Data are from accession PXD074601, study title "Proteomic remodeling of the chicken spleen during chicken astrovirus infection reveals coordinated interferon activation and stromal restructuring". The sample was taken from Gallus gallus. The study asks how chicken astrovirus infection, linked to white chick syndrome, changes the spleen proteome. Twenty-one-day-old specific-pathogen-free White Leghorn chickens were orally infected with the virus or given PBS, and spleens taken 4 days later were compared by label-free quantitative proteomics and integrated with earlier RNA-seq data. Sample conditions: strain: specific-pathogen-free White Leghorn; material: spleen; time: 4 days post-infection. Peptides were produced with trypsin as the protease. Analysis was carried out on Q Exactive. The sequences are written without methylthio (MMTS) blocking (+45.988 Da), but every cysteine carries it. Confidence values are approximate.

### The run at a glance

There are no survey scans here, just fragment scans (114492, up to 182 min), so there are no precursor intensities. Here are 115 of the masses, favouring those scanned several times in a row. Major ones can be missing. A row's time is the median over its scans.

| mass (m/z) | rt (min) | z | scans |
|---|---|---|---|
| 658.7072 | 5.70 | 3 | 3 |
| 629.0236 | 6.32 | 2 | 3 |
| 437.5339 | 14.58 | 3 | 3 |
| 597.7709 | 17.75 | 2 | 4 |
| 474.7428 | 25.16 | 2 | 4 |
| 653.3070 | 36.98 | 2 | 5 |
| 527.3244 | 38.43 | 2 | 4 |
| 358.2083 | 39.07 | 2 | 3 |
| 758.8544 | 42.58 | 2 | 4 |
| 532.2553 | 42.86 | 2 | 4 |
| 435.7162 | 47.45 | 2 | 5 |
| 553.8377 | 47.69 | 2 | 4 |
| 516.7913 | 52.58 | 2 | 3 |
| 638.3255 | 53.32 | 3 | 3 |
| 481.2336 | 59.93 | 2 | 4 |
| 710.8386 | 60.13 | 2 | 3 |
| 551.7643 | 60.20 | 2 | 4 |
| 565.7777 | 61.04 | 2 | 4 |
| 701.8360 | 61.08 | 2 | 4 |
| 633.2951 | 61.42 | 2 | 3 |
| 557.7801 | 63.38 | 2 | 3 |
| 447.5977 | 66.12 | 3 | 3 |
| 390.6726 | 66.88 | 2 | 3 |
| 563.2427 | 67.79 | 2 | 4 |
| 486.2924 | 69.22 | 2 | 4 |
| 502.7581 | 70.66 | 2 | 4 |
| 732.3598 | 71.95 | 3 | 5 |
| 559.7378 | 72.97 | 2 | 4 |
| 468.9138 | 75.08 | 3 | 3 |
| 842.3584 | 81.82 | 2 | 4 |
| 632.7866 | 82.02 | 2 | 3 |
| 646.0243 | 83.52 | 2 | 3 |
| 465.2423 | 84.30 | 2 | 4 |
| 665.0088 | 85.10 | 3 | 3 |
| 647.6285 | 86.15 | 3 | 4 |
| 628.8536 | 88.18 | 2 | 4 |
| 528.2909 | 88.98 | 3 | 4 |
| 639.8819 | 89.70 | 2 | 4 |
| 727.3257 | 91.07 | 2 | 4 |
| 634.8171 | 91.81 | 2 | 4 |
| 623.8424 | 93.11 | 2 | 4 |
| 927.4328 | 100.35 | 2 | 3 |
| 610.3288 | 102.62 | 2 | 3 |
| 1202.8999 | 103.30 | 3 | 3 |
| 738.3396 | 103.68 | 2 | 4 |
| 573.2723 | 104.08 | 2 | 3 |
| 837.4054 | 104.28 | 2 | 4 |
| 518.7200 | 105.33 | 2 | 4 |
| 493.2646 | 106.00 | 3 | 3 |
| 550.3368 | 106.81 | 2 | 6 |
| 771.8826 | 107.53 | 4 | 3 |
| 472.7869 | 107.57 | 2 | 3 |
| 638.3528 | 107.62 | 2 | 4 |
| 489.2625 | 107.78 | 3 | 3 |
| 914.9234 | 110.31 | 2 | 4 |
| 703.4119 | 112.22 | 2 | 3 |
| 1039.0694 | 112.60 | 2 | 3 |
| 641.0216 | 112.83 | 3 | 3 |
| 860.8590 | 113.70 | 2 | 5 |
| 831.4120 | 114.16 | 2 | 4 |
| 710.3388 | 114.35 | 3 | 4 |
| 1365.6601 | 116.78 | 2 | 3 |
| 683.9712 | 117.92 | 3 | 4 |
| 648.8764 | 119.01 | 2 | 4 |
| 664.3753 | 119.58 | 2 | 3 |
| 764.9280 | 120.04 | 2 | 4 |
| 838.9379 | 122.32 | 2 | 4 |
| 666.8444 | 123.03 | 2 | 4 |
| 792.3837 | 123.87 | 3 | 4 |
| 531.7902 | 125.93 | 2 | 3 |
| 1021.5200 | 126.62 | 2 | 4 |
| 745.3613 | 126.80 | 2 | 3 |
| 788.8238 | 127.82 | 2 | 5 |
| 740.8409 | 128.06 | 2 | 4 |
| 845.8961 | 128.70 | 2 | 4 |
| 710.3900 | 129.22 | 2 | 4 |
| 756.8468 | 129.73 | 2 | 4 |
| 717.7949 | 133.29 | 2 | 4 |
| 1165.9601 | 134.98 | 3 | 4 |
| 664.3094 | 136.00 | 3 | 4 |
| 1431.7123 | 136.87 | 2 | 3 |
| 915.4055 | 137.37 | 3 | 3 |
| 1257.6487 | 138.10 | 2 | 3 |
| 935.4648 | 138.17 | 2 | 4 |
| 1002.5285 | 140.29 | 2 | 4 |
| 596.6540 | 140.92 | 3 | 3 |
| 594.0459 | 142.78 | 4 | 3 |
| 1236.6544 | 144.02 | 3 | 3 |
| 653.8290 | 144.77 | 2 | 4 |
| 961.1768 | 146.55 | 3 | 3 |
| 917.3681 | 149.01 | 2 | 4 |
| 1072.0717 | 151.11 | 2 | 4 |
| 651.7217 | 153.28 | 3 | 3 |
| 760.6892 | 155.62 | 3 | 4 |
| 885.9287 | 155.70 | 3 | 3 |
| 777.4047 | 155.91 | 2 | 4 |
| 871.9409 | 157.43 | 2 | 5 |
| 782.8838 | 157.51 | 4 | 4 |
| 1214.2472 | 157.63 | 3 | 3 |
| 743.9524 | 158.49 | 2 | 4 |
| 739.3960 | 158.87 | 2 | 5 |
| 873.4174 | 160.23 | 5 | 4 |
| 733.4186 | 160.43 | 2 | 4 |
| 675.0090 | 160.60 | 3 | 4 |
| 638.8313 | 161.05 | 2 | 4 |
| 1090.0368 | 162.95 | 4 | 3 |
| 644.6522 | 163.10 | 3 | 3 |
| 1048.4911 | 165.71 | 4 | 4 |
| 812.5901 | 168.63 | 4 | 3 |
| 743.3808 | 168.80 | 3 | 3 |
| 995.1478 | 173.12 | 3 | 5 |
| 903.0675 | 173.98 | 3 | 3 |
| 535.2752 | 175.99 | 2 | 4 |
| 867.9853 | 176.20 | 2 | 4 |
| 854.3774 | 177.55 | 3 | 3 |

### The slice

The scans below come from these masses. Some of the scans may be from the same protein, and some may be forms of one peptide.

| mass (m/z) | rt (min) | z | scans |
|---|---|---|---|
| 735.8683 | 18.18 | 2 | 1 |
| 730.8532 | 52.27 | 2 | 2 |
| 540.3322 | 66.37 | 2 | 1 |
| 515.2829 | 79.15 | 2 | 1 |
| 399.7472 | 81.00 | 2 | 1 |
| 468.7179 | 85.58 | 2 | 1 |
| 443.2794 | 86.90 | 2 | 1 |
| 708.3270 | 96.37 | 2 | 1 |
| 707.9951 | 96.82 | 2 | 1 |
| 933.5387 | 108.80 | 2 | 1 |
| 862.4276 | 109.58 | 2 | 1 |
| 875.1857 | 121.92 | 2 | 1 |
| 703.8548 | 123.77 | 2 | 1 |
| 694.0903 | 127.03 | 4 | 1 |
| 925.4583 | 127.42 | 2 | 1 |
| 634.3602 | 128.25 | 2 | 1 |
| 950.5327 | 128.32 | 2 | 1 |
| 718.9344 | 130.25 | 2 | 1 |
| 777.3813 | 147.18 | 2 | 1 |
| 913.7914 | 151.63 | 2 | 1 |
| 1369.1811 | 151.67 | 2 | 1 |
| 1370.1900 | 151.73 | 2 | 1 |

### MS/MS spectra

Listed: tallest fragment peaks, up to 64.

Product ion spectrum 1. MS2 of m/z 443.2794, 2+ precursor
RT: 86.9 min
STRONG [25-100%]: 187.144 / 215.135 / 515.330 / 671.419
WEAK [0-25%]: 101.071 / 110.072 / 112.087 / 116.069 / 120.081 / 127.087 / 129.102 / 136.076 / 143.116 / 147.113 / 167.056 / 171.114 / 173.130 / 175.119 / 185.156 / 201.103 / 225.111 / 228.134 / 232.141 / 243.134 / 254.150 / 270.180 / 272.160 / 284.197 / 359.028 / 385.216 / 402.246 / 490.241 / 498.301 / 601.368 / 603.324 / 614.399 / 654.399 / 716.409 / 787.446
Fragment annotation: y1+ 175.119; y2+ 232.141; y4+ 402.246; y5+ 515.330; y6+ 614.399; y7+ 671.419; b3+ 272.160; y4-NH3+ 385.216; y5-NH3+ 498.301; y7-NH3+ 654.399; b3-H2O+ 254.150; a2+ 187.144; internal-LG-CO 143.116; internal-LG 171.114; internal-GLG 228.134; internal-LGV 270.180; internal-LGL 284.197; imm R-NH3 112.087
Assignment: TLGVLGLGR (prob. 99%)
Protein: D-3-phosphoglycerate dehydrogenase (PHGDH, A0A8V0YKA3)

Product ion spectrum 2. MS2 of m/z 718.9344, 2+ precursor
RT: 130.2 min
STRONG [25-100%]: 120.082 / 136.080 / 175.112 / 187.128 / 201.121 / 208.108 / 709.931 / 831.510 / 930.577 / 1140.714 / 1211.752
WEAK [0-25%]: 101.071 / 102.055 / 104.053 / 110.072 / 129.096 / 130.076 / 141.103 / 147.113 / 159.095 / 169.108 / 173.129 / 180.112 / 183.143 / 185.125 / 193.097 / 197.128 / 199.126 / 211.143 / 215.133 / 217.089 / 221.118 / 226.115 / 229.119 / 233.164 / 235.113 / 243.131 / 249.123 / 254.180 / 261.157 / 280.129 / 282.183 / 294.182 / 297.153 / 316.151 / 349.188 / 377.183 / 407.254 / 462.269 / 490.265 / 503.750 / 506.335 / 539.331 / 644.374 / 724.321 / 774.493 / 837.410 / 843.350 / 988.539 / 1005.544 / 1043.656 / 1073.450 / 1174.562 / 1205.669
Fragment annotation: y6+ 774.493; y7+ 831.510; y8+ 930.577; y9+ 1043.656; y10+ 1140.714; y11+ 1211.752; b2+ 226.115; b3+ 297.153; b2-H2O+ 208.108; b3-NH3+ 280.129; b4-NH3+ 377.183; b5-NH3+ 490.265; a1+ 101.071; parent-H2O++ 709.931; internal-APL 282.183
Assignment: QPAPLVGPLLIYR (prob. 99%)
Protein: D-3-phosphoglycerate dehydrogenase (PHGDH, A0A8V0YKA3)

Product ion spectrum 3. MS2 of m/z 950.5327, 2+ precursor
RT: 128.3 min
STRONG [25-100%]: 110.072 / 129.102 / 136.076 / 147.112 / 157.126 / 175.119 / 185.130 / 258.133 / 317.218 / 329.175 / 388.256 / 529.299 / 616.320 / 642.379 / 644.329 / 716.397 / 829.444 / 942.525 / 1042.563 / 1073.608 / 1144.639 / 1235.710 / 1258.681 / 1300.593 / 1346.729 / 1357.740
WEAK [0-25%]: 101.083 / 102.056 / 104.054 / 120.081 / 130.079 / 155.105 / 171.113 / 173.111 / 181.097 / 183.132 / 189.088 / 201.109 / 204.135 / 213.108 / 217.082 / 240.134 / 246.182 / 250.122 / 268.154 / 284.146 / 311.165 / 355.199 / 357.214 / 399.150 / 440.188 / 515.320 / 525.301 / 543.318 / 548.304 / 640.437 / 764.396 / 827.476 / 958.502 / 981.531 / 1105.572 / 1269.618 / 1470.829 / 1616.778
Fragment annotation: y1+ 147.112; y3+ 317.218; y4+ 388.256; y7+ 716.397; y10+ 1073.608; y11+ 1144.639; y12+ 1258.681; y13+ 1357.740; y14+ 1470.829; b5+ 543.318; b6+ 642.379; b8+ 827.476; b9+ 958.502; y1-H2O+ 129.102; b2-H2O+ 240.134; b5-H2O+ 525.301; a5+ 515.320; imm E 102.056; imm M 104.054
Assignment: KEATLVNAMLLAQEAGLK (prob. 99%)
Protein: D-3-phosphoglycerate dehydrogenase (PHGDH, A0A8V0YKA3)
Another precursor seems to contribute: IAVGSDSDLVIWDPDAVK (2+), giving b2+ 185.130; y2+ 246.182; y5+ 529.299; y6+ 644.329; y9+ 1042.563; y15+ 1616.778

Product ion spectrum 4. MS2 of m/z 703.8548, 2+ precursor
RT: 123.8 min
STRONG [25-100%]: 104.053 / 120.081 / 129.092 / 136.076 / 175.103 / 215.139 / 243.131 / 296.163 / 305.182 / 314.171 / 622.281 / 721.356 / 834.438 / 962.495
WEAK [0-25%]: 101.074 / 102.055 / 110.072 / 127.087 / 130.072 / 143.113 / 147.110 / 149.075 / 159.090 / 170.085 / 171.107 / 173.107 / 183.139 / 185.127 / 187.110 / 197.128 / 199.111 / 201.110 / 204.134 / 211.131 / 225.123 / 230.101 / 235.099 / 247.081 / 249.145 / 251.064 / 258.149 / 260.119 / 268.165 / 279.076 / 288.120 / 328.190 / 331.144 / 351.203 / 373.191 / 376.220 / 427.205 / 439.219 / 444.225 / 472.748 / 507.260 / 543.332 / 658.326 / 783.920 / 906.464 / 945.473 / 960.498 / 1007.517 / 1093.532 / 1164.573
Fragment annotation: y1+ 147.110; y2+ 204.134; y3+ 305.182; y4+ 376.220; y5+ 507.260; y6+ 622.281; y7+ 721.356; y8+ 834.438; y9+ 962.495; y10+ 1093.532; y11+ 1164.573; b2+ 243.131; b3+ 314.171; y2-NH3+ 187.110; y9-NH3+ 945.473; y9-H2O++ 472.748; b2-H2O+ 225.123; b3-H2O+ 296.163; b4-H2O+ 427.205; a1+ 102.055; a2+ 215.139; internal-IA 185.127; internal-AMQ 331.144; internal-MQI 373.191; internal-IAMQ 444.225; imm M 104.053
Assignment: EIAMQIVDMATGK (prob. 99%)
Protein: D-3-phosphoglycerate dehydrogenase (PHGDH, A0A8V0YKA3)

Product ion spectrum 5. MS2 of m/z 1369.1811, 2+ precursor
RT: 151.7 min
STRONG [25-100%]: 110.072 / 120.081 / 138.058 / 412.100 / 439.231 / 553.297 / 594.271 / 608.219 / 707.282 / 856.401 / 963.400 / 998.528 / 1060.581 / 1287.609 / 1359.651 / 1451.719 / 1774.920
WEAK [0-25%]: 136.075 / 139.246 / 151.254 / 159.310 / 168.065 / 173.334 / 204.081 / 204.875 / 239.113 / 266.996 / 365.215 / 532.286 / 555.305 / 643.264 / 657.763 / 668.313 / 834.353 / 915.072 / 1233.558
Fragment annotation: y3+ 365.215; y5+ 553.297; y6+ 668.313; y14+ 1451.719; y17+ 1774.920; b3+ 412.100; b8+ 963.400; y19-NH3++ 998.528; b5-H2O+ 608.219; b6-H2O+ 707.282; b16-H2O++ 856.401; b24-NH3++ 1287.609; internal-HT 239.113; imm H 110.072; imm F 120.081
Assignment: CDFITVHTPLLPSTTGLLNDSTFAK (prob. 90%)
Protein: D-3-phosphoglycerate dehydrogenase (PHGDH, A0A8V0YKA3)

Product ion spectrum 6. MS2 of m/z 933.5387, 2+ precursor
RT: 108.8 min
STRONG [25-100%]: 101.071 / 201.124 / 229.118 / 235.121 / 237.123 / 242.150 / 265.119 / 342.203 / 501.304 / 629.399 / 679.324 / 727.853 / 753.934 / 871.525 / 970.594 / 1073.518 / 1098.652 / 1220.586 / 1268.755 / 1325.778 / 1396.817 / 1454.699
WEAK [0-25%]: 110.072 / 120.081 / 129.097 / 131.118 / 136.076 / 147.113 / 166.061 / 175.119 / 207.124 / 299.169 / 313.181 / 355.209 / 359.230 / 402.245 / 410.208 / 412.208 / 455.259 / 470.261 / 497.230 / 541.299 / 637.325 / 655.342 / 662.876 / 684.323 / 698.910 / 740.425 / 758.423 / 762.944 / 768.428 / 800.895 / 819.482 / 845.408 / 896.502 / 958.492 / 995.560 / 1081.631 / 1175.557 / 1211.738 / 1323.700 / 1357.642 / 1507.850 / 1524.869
Fragment annotation: y1+ 147.113; y5+ 501.304; y6+ 629.399; y8+ 871.525; y9+ 970.594; y10+ 1098.652; y11+ 1211.738; y12+ 1268.755; y13+ 1325.778; y14+ 1396.817; y14++ 698.910; y15+ 1524.869; y15++ 762.944; y16++ 819.482; b2+ 229.118; b3+ 342.203; b4+ 470.261; b5+ 541.299; b7+ 655.342; b8+ 768.428; b10+ 995.560; y7-H2O+ 740.425; y10-NH3+ 1081.631; y15-NH3+ 1507.850; y15-H2O++ 753.934; b7-H2O+ 637.325; a2+ 201.124; internal-LQ 242.150; internal-GIQ 299.169; imm Q 101.071
Assignment: DILQAGGIQVLEKPGLSK (prob. 99%)
Protein: D-3-phosphoglycerate dehydrogenase (PHGDH, A0A8V0YKA3)

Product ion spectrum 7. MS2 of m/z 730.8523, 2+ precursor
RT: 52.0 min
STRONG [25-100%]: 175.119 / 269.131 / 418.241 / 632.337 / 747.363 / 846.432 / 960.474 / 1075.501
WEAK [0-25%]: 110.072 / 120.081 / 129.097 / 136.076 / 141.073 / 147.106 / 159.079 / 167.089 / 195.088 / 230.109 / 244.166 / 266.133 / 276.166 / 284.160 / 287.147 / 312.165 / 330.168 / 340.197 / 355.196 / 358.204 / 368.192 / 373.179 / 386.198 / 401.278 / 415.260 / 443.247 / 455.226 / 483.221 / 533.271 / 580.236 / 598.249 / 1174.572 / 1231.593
Fragment annotation: y1+ 175.119; y2+ 276.166; y4+ 418.241; y5+ 533.271; y6+ 632.337; y7+ 747.363; y8+ 846.432; y9+ 960.474; y10+ 1075.501; y11+ 1174.572; y12+ 1231.593; b5-H2O+ 368.192; b6-H2O+ 483.221; b7-NH3+ 598.249
Assignment: AGTGVDNVDVDAATR (prob. 99%)
Protein: D-3-phosphoglycerate dehydrogenase (PHGDH, A0A8V0YKA3)

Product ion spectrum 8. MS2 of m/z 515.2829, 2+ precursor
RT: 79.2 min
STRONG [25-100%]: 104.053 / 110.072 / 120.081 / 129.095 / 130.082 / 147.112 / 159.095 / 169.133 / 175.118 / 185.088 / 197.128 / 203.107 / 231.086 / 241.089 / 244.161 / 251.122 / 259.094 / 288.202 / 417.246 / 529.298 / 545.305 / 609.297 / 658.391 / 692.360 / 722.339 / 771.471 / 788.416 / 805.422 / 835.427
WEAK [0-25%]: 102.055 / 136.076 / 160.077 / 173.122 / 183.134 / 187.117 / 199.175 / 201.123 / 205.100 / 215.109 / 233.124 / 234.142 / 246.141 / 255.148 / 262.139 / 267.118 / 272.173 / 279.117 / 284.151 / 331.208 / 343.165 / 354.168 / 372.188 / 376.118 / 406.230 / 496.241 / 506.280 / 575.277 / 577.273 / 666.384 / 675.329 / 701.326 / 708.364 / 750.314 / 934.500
Fragment annotation: y1+ 175.118; y2+ 288.202; y3+ 417.246; y4+ 545.305; y5+ 658.391; y6+ 771.471; b2+ 259.094; b3-H2O+ 354.168; a1+ 102.055; parent-H2O++ 506.280
Assignment: EELLQEIR (prob. 95%)
Protein: D-3-phosphoglycerate dehydrogenase (PHGDH, A0A8V0YKA3)

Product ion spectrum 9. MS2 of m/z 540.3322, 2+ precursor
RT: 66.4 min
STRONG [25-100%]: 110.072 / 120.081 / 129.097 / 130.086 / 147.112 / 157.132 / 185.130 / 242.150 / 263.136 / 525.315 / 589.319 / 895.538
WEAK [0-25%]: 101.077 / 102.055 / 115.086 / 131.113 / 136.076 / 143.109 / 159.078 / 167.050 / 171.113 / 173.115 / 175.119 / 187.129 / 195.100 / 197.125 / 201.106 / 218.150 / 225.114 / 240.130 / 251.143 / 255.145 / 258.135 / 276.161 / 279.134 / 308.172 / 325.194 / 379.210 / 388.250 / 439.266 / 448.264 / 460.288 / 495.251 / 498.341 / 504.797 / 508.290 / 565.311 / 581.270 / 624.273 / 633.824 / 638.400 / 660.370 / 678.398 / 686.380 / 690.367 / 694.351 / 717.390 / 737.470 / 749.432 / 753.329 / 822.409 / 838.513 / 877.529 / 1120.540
Fragment annotation: y1+ 147.112; y2+ 218.150; y4+ 388.250; y5+ 525.315; y6+ 638.400; y7+ 737.470; y8+ 838.513; y9+ 895.538; b2+ 185.130; b3+ 242.150; b8+ 749.432; y1-NH3+ 130.086; y5-NH3+ 508.290; y9-H2O+ 877.529; y9-H2O++ 439.266; a2+ 157.132; internal-GT 159.078; internal-LG 171.113; internal-LHG 308.172; internal-HGLA 379.210; imm H 110.072
Assignment: ALGTVLHGLAK (prob. 99%)
Protein: D-3-phosphoglycerate dehydrogenase (PHGDH, A0A8V0YKA3)

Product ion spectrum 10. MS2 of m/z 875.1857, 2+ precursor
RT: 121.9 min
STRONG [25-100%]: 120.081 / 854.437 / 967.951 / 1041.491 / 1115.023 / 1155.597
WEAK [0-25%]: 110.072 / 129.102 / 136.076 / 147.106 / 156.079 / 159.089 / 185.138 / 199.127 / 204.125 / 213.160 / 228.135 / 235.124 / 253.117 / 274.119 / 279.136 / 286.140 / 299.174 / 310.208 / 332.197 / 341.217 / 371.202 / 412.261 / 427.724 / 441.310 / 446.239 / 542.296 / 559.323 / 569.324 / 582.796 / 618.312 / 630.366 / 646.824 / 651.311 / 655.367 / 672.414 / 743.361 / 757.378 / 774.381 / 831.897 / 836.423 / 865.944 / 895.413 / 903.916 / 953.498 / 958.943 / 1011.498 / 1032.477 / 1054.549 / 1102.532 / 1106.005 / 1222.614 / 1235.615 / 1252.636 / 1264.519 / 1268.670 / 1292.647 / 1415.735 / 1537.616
Fragment annotation: no assignments
Assignment: unidentified

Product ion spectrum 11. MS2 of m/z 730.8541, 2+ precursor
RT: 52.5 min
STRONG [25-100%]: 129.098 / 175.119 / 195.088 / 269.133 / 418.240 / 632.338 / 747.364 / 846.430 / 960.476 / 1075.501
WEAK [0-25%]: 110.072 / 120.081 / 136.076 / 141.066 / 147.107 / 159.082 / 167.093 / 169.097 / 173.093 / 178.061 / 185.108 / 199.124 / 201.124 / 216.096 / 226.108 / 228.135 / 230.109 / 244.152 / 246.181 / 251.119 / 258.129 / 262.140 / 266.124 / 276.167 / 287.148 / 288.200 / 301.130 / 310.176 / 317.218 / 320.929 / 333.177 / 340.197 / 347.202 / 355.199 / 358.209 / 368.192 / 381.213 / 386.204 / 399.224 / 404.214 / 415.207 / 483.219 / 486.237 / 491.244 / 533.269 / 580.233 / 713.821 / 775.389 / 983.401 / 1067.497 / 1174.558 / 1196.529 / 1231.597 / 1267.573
Same precursor as scan 7. The peaks in common include scan 7's y5+, y6+, y7+, y8+, y9+, y10+, y11+ and y12+.
Fragment annotation: y1+ 175.119; y2+ 276.167; y3+ 347.202; y4+ 418.240; y5+ 533.269; y6+ 632.338; y7+ 747.364; y8+ 846.430; y9+ 960.476; y10+ 1075.501; y11+ 1174.558; y12+ 1231.597; b5+ 386.204; y8-NH3++ 415.207; b5-H2O+ 368.192; b6-H2O+ 483.219; a5+ 358.209; internal-AT 173.093; internal-GTG 216.096
Assignment: AGTGVDNVDVDAATR (prob. 99%)
Protein: D-3-phosphoglycerate dehydrogenase (PHGDH, A0A8V0YKA3)

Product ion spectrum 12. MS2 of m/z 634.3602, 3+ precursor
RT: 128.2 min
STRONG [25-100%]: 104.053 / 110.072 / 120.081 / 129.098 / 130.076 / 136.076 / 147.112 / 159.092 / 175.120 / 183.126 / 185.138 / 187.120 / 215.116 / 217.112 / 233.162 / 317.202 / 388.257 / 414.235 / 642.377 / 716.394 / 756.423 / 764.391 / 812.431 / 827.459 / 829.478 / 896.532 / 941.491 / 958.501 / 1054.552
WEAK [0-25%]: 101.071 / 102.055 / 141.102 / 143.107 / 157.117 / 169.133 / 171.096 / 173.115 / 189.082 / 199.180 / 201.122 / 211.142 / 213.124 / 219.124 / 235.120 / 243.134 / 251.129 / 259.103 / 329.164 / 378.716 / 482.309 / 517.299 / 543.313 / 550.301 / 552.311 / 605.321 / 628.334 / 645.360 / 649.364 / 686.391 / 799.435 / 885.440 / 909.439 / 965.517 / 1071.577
Fragment annotation: y1+ 147.112; y4+ 388.257; y5+ 517.299; y6+ 645.360; y7+ 716.394; y8+ 829.478; b5+ 543.313; b6+ 642.377; b7+ 756.423; b7++ 378.716; b8+ 827.459; b8++ 414.235; b9+ 958.501; b10+ 1071.577; y6-NH3+ 628.334; b9-NH3+ 941.491; b10-NH3+ 1054.552; b16-NH3++ 812.431; imm Q 101.071; imm E 102.055; imm M 104.053
Assignment: KEATLVNAMLLAQEAGLK as its M+1 isotope (prob. 99%)
Protein: D-3-phosphoglycerate dehydrogenase (PHGDH, A0A8V0YKA3)

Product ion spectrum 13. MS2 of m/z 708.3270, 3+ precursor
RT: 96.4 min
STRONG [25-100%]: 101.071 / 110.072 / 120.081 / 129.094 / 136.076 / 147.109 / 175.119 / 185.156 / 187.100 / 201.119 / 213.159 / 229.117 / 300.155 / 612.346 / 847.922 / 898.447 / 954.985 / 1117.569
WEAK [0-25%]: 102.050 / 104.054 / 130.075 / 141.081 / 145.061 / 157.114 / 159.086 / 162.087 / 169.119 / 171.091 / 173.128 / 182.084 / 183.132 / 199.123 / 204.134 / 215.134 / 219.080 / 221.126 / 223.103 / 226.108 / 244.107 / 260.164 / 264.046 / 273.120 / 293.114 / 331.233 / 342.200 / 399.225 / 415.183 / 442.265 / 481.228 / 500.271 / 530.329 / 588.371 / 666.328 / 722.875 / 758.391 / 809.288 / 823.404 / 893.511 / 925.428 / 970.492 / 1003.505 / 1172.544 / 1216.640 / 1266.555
Fragment annotation: y1+ 175.119; y5+ 612.346; y8+ 970.492; y9+ 1117.569; y10+ 1216.640; y11++ 666.328; y12++ 722.875; y13++ 758.391; y17++ 925.428; b2+ 145.061; b3+ 273.120; imm Q 101.071; imm F 120.081
Assignment: SGQCGGAALDVFTQEPPKDR as its M+1 isotope (prob. 99%)
Protein: D-3-phosphoglycerate dehydrogenase (PHGDH, A0A8V0YKA3)

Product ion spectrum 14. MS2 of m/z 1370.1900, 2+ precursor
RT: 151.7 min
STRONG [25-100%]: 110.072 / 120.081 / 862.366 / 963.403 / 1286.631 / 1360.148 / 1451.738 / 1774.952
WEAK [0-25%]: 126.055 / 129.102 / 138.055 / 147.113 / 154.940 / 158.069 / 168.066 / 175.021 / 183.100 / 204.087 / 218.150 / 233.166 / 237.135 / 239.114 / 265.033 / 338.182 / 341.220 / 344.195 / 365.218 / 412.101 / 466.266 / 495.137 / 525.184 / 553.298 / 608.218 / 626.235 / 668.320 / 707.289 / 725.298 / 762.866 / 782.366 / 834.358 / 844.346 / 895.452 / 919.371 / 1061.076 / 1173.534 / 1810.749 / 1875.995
Fragment annotation: y1+ 147.113; y2+ 218.150; y3+ 365.218; y4+ 466.266; y5+ 553.298; y6+ 668.320; y7+ 782.366; y8+ 895.452; y14+ 1451.738; y17+ 1774.952; y18+ 1875.995; b2+ 265.033; b3+ 412.101; b4+ 525.184; b5+ 626.235; b6+ 725.298; b7+ 862.366; b8+ 963.403; b10+ 1173.534; b11+ 1286.631; y1-H2O+ 129.102; b5-H2O+ 608.218; b6-H2O+ 707.289; b7-H2O+ 844.346; internal-VH 237.135; internal-HT 239.114; internal-TVH 338.182; internal-LLN 341.220; imm H 110.072; imm F 120.081
Assignment: CDFITVHTPLLPSTTGLLNDSTFAK as its M+2 isotope (prob. 99%)
Protein: D-3-phosphoglycerate dehydrogenase (PHGDH, A0A8V0YKA3)

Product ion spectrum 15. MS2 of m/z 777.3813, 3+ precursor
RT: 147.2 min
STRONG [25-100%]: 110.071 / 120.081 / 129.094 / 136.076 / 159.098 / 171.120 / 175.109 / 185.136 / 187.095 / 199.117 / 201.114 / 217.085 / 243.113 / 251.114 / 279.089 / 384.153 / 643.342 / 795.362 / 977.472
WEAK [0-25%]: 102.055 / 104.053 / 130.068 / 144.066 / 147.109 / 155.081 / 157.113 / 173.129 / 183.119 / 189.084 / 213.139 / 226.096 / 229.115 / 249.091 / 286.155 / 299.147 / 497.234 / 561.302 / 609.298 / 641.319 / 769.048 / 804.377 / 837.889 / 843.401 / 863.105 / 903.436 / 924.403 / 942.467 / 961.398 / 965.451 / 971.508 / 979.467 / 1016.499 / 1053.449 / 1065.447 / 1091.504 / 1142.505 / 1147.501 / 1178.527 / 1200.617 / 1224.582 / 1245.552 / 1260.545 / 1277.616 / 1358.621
Fragment annotation: y6+ 643.342; y9+ 971.508; b2+ 217.085; b8+ 961.398; b10+ 1260.545; a2+ 189.084; imm E 102.055; imm H 110.071; imm Y 136.076
Assignment: DTDSEYLHWLVTNIPGNDIK (prob. 90%)
Protein: Large ribosomal subunit protein mL38 (MRPL38, A0A8V1AKM3)

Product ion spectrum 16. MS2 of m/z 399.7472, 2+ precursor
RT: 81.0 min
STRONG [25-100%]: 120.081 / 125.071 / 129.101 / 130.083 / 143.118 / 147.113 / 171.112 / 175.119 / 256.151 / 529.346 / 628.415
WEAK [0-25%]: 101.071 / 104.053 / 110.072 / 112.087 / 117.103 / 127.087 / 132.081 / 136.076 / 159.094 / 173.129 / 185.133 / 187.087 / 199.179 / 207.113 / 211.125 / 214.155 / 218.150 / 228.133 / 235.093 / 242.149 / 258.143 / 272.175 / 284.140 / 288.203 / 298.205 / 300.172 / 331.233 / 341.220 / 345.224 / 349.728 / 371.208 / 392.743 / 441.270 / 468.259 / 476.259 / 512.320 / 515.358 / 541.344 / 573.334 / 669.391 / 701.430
Fragment annotation: y1+ 147.113; y2+ 218.150; y3+ 331.233; y5+ 515.358; y6+ 701.430; b2+ 284.140; b4+ 468.259; y1-H2O+ 129.101; imm W 159.094
Assignment: PWIALAK (prob. 95%)
Protein: D-3-phosphoglycerate dehydrogenase (PHGDH, A0A8V0YKA3)

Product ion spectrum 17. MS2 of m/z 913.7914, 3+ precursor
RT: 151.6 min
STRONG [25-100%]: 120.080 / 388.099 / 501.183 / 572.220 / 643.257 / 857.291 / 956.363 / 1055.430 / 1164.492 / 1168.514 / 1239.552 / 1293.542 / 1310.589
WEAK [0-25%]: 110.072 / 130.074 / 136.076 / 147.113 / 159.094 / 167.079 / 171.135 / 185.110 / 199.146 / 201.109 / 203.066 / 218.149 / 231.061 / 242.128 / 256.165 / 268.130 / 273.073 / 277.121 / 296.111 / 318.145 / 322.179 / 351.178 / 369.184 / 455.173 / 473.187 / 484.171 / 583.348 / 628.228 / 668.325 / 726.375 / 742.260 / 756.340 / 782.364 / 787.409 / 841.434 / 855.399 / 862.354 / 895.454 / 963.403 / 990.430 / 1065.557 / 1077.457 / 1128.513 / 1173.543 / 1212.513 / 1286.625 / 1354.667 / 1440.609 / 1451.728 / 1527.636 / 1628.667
Fragment annotation: y1+ 147.113; y2+ 218.149; y6+ 668.325; y7+ 782.364; y8+ 895.454; y10+ 1065.557; y13+ 1354.667; y14+ 1451.728; y14++ 726.375; b7+ 862.354; b8+ 963.403; b10+ 1173.543; b11+ 1286.625; imm H 110.072; imm F 120.080
Assignment: CDFITVHTPLLPSTTGLLNDSTFAK as its M+2 isotope (prob. 90%)
Protein: D-3-phosphoglycerate dehydrogenase (PHGDH, A0A8V0YKA3)

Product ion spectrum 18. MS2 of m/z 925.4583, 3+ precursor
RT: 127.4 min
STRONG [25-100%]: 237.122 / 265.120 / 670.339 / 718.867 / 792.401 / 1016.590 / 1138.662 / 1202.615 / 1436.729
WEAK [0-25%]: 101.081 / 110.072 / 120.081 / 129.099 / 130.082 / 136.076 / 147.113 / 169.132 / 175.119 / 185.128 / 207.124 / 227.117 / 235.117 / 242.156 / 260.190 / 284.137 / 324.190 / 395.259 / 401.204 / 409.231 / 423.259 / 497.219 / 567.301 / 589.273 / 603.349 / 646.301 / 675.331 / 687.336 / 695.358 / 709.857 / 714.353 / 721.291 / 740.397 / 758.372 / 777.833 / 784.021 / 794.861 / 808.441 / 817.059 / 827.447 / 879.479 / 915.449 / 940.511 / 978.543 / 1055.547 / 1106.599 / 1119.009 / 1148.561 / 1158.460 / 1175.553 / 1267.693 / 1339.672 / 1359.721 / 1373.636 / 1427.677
Fragment annotation: y1+ 175.119; y3+ 409.231; y5+ 567.301; y6+ 695.358; y7+ 808.441; y8+ 879.479; y9+ 978.543; y10+ 1106.599; b11+ 1158.460; b14++ 721.291; b15++ 777.833; imm H 110.072
Assignment: VTATHGDTCPEPEGLLQVALQGTPHR as its M+1 isotope (prob. 90%)
Protein: D-3-phosphoglycerate dehydrogenase (PHGDH, A0A8V0YKA3)

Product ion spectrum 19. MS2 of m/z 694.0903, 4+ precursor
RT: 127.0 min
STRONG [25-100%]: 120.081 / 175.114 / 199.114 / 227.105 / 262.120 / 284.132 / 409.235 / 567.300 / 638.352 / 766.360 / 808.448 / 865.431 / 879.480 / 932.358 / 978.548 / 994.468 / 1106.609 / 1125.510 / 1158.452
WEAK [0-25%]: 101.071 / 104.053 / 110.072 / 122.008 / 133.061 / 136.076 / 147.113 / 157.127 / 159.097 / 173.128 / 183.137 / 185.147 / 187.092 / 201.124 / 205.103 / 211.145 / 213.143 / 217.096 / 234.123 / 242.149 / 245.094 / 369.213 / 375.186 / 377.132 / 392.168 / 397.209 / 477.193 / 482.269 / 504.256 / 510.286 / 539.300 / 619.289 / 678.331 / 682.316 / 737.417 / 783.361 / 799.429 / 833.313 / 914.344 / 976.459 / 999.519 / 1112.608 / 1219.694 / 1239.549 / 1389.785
Fragment annotation: y3+ 409.235; y4+ 510.286; y7+ 808.448; y8+ 879.480; y9+ 978.548; y10+ 1106.609; y11+ 1219.694; y13+ 1389.785; y15+++ 539.300; b2+ 201.124; b6+ 567.300; b7+ 682.316; b8+ 783.361; b9+ 932.358; b11+ 1158.452; y6-NH3+ 678.331; y15-H2O++ 799.429; b9-H2O+ 914.344; a2+ 173.128; internal-PEGL 397.209; internal-PEGLLQ 638.352; imm Q 101.071; imm H 110.072
Assignment: VTATHGDTCPEPEGLLQVALQGTPHR (prob. 99%)
Protein: D-3-phosphoglycerate dehydrogenase (PHGDH, A0A8V0YKA3)

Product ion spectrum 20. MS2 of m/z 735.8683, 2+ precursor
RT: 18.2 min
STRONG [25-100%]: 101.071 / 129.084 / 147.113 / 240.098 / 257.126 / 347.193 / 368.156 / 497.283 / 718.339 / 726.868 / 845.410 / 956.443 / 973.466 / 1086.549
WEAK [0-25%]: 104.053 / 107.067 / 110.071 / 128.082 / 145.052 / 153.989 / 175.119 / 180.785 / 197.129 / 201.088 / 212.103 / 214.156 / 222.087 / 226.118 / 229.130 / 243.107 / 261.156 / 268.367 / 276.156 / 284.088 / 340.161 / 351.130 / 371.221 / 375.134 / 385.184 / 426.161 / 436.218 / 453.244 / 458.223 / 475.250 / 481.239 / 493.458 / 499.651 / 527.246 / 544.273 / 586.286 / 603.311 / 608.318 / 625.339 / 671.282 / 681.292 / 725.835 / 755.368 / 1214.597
Fragment annotation: y1+ 147.113; y2+ 276.156; y3+ 347.193; y4+ 475.250; y5+ 603.311; y7+ 845.410; y8+ 973.466; y9+ 1086.549; y10+ 1214.597; b2+ 257.126; b3+ 385.184; y4-NH3+ 458.223; y5-NH3+ 586.286; y8-NH3+ 956.443; b2-NH3+ 240.098; b3-NH3+ 368.156; b4-NH3+ 481.239; b5-H2O+ 608.318; a1+ 101.071; a2+ 229.130; parent-H2O++ 726.868; internal-AE 201.088; internal-QN 243.107
Assignment: QQQIQNQQQAEK (prob. 99%)
Protein: DNA ligase 1 (LIG1, A0A8V0XK84)

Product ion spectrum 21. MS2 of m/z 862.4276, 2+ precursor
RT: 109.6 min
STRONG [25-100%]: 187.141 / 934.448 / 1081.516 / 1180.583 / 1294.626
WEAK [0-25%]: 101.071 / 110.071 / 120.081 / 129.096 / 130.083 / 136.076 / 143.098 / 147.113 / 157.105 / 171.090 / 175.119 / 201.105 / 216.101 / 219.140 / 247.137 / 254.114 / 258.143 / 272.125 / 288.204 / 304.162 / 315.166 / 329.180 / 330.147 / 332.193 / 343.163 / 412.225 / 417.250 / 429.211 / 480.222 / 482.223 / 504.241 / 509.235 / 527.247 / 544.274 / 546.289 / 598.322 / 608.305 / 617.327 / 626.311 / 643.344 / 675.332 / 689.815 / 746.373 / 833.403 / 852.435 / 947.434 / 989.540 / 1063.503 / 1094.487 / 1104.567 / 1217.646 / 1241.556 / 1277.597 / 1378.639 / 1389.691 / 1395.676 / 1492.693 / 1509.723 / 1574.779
Fragment annotation: y1+ 175.119; y2+ 304.162; y3+ 417.250; y4+ 546.289; y5+ 675.332; y6+ 746.373; y7+ 833.403; y8+ 934.448; y9+ 1081.516; y10+ 1180.583; y11+ 1294.626; y12+ 1395.676; y13+ 1509.723; b3+ 329.180; b5+ 544.274; b6+ 643.344; y9-H2O+ 1063.503; y11-NH3+ 1277.597; y12-NH3+ 1378.639; y13-NH3+ 1492.693; b4-H2O+ 412.225; b5-NH3+ 527.247; b6-NH3+ 626.311; a2+ 187.141; internal-TNV 315.166; internal-NTNV 429.211; imm F 120.081
Assignment: TLNTNVFTSAEELER (prob. 99%)
Protein: Eva-1 homolog A, regulator of programmed cell death (EVA1A, A0A8V0XYW7)

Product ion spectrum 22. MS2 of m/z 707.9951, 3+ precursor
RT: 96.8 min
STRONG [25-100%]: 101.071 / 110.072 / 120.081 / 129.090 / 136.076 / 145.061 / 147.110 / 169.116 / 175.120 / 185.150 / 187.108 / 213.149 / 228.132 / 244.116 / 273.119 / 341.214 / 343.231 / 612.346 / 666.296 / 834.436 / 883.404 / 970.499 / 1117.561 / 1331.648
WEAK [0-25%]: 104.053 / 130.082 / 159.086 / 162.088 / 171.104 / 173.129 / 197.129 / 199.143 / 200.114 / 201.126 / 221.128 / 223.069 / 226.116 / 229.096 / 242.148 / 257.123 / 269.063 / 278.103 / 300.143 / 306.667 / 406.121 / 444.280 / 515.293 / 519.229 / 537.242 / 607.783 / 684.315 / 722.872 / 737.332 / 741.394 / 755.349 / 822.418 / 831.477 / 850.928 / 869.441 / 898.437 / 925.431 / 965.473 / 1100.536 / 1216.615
Fragment annotation: y1+ 175.120; y4+ 515.293; y5+ 612.346; y6+ 741.394; y7+ 869.441; y8+ 970.499; y9+ 1117.561; y10+ 1216.615; y11+ 1331.648; y12++ 722.872; y15++ 822.418; y16++ 850.928; y17++ 925.431; b2+ 145.061; b3+ 273.119; y9-NH3+ 1100.536; internal-GGAA 257.123; imm Q 101.071; imm F 120.081
Assignment: SGQCGGAALDVFTQEPPKDR (prob. 99%)
Protein: D-3-phosphoglycerate dehydrogenase (PHGDH, A0A8V0YKA3)

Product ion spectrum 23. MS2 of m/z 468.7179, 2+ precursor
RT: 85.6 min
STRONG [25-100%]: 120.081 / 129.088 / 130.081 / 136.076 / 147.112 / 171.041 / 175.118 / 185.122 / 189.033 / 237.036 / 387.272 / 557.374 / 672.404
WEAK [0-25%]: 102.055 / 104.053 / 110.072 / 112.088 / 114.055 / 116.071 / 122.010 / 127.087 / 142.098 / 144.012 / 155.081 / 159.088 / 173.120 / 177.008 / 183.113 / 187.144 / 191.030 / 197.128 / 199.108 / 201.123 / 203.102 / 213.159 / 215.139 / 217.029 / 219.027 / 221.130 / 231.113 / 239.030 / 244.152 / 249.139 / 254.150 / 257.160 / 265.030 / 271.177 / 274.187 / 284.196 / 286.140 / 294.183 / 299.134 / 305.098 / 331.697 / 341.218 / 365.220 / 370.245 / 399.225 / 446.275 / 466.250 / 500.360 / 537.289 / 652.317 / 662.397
Fragment annotation: y1+ 175.118; y2+ 274.187; y3+ 387.272; y4+ 500.360; y5+ 557.374; y6+ 672.404; b2+ 265.030; y2-NH3+ 257.160; y3-NH3+ 370.245; a2+ 237.036; internal-GLI 284.196; internal-DGL 286.140; internal-DGLI 399.225; imm R-NH3 112.088
Assignment: DCDGLIVR (prob. 99%)
Protein: D-3-phosphoglycerate dehydrogenase (PHGDH, A0A8V0YKA3)

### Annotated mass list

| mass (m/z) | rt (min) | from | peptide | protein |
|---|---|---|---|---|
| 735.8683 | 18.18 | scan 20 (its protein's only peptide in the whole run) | QQQIQNQQQAEK | LIG1 (rests on one peptide) |
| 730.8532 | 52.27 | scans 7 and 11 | AGTGVDNVDVDAATR | PHGDH |
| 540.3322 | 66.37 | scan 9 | ALGTVLHGLAK | PHGDH |
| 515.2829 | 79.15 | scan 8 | EELLQEIR | PHGDH |
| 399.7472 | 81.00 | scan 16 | PWIALAK | PHGDH |
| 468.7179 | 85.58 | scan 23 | DCDGLIVR | PHGDH |
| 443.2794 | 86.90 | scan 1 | TLGVLGLGR | PHGDH |
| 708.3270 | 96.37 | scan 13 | SGQCGGAALDVFTQEPPKDR as its M+1 isotope | PHGDH |
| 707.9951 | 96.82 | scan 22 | SGQCGGAALDVFTQEPPKDR | PHGDH |
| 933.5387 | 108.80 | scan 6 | DILQAGGIQVLEKPGLSK | PHGDH |
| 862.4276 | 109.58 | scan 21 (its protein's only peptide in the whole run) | TLNTNVFTSAEELER | EVA1A (rests on one peptide) |
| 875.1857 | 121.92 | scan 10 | no label | - |
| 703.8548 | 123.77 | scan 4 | EIAMQIVDMATGK | PHGDH |
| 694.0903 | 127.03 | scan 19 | VTATHGDTCPEPEGLLQVALQGTPHR | PHGDH |
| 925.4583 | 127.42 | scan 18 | VTATHGDTCPEPEGLLQVALQGTPHR as its M+1 isotope | PHGDH |
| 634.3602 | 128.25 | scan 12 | KEATLVNAMLLAQEAGLK as its M+1 isotope | PHGDH |
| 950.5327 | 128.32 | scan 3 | KEATLVNAMLLAQEAGLK | PHGDH |
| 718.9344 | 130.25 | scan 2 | QPAPLVGPLLIYR | PHGDH |
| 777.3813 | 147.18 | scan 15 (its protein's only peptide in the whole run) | DTDSEYLHWLVTNIPGNDIK | MRPL38 (rests on one peptide) |
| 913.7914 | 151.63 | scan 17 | CDFITVHTPLLPSTTGLLNDSTFAK as its M+2 isotope | PHGDH |
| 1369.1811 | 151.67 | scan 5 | CDFITVHTPLLPSTTGLLNDSTFAK | PHGDH |
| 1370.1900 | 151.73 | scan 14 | CDFITVHTPLLPSTTGLLNDSTFAK as its M+2 isotope | PHGDH |

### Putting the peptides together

- Scans 1, 2, 3, 4, 5, 6, 7, 8, 9, 11, 12, 13, 14, 16, 17, 18, 19, 22 and 23: 13 peptides of D-3-phosphoglycerate dehydrogenase (PHGDH, A0A8V0YKA3). These scans cover residues 21-54, 76-90, 147-155, 200-224, 251-270, 298-310, 331-348, 384-427 and 449-461 of its 525 residues.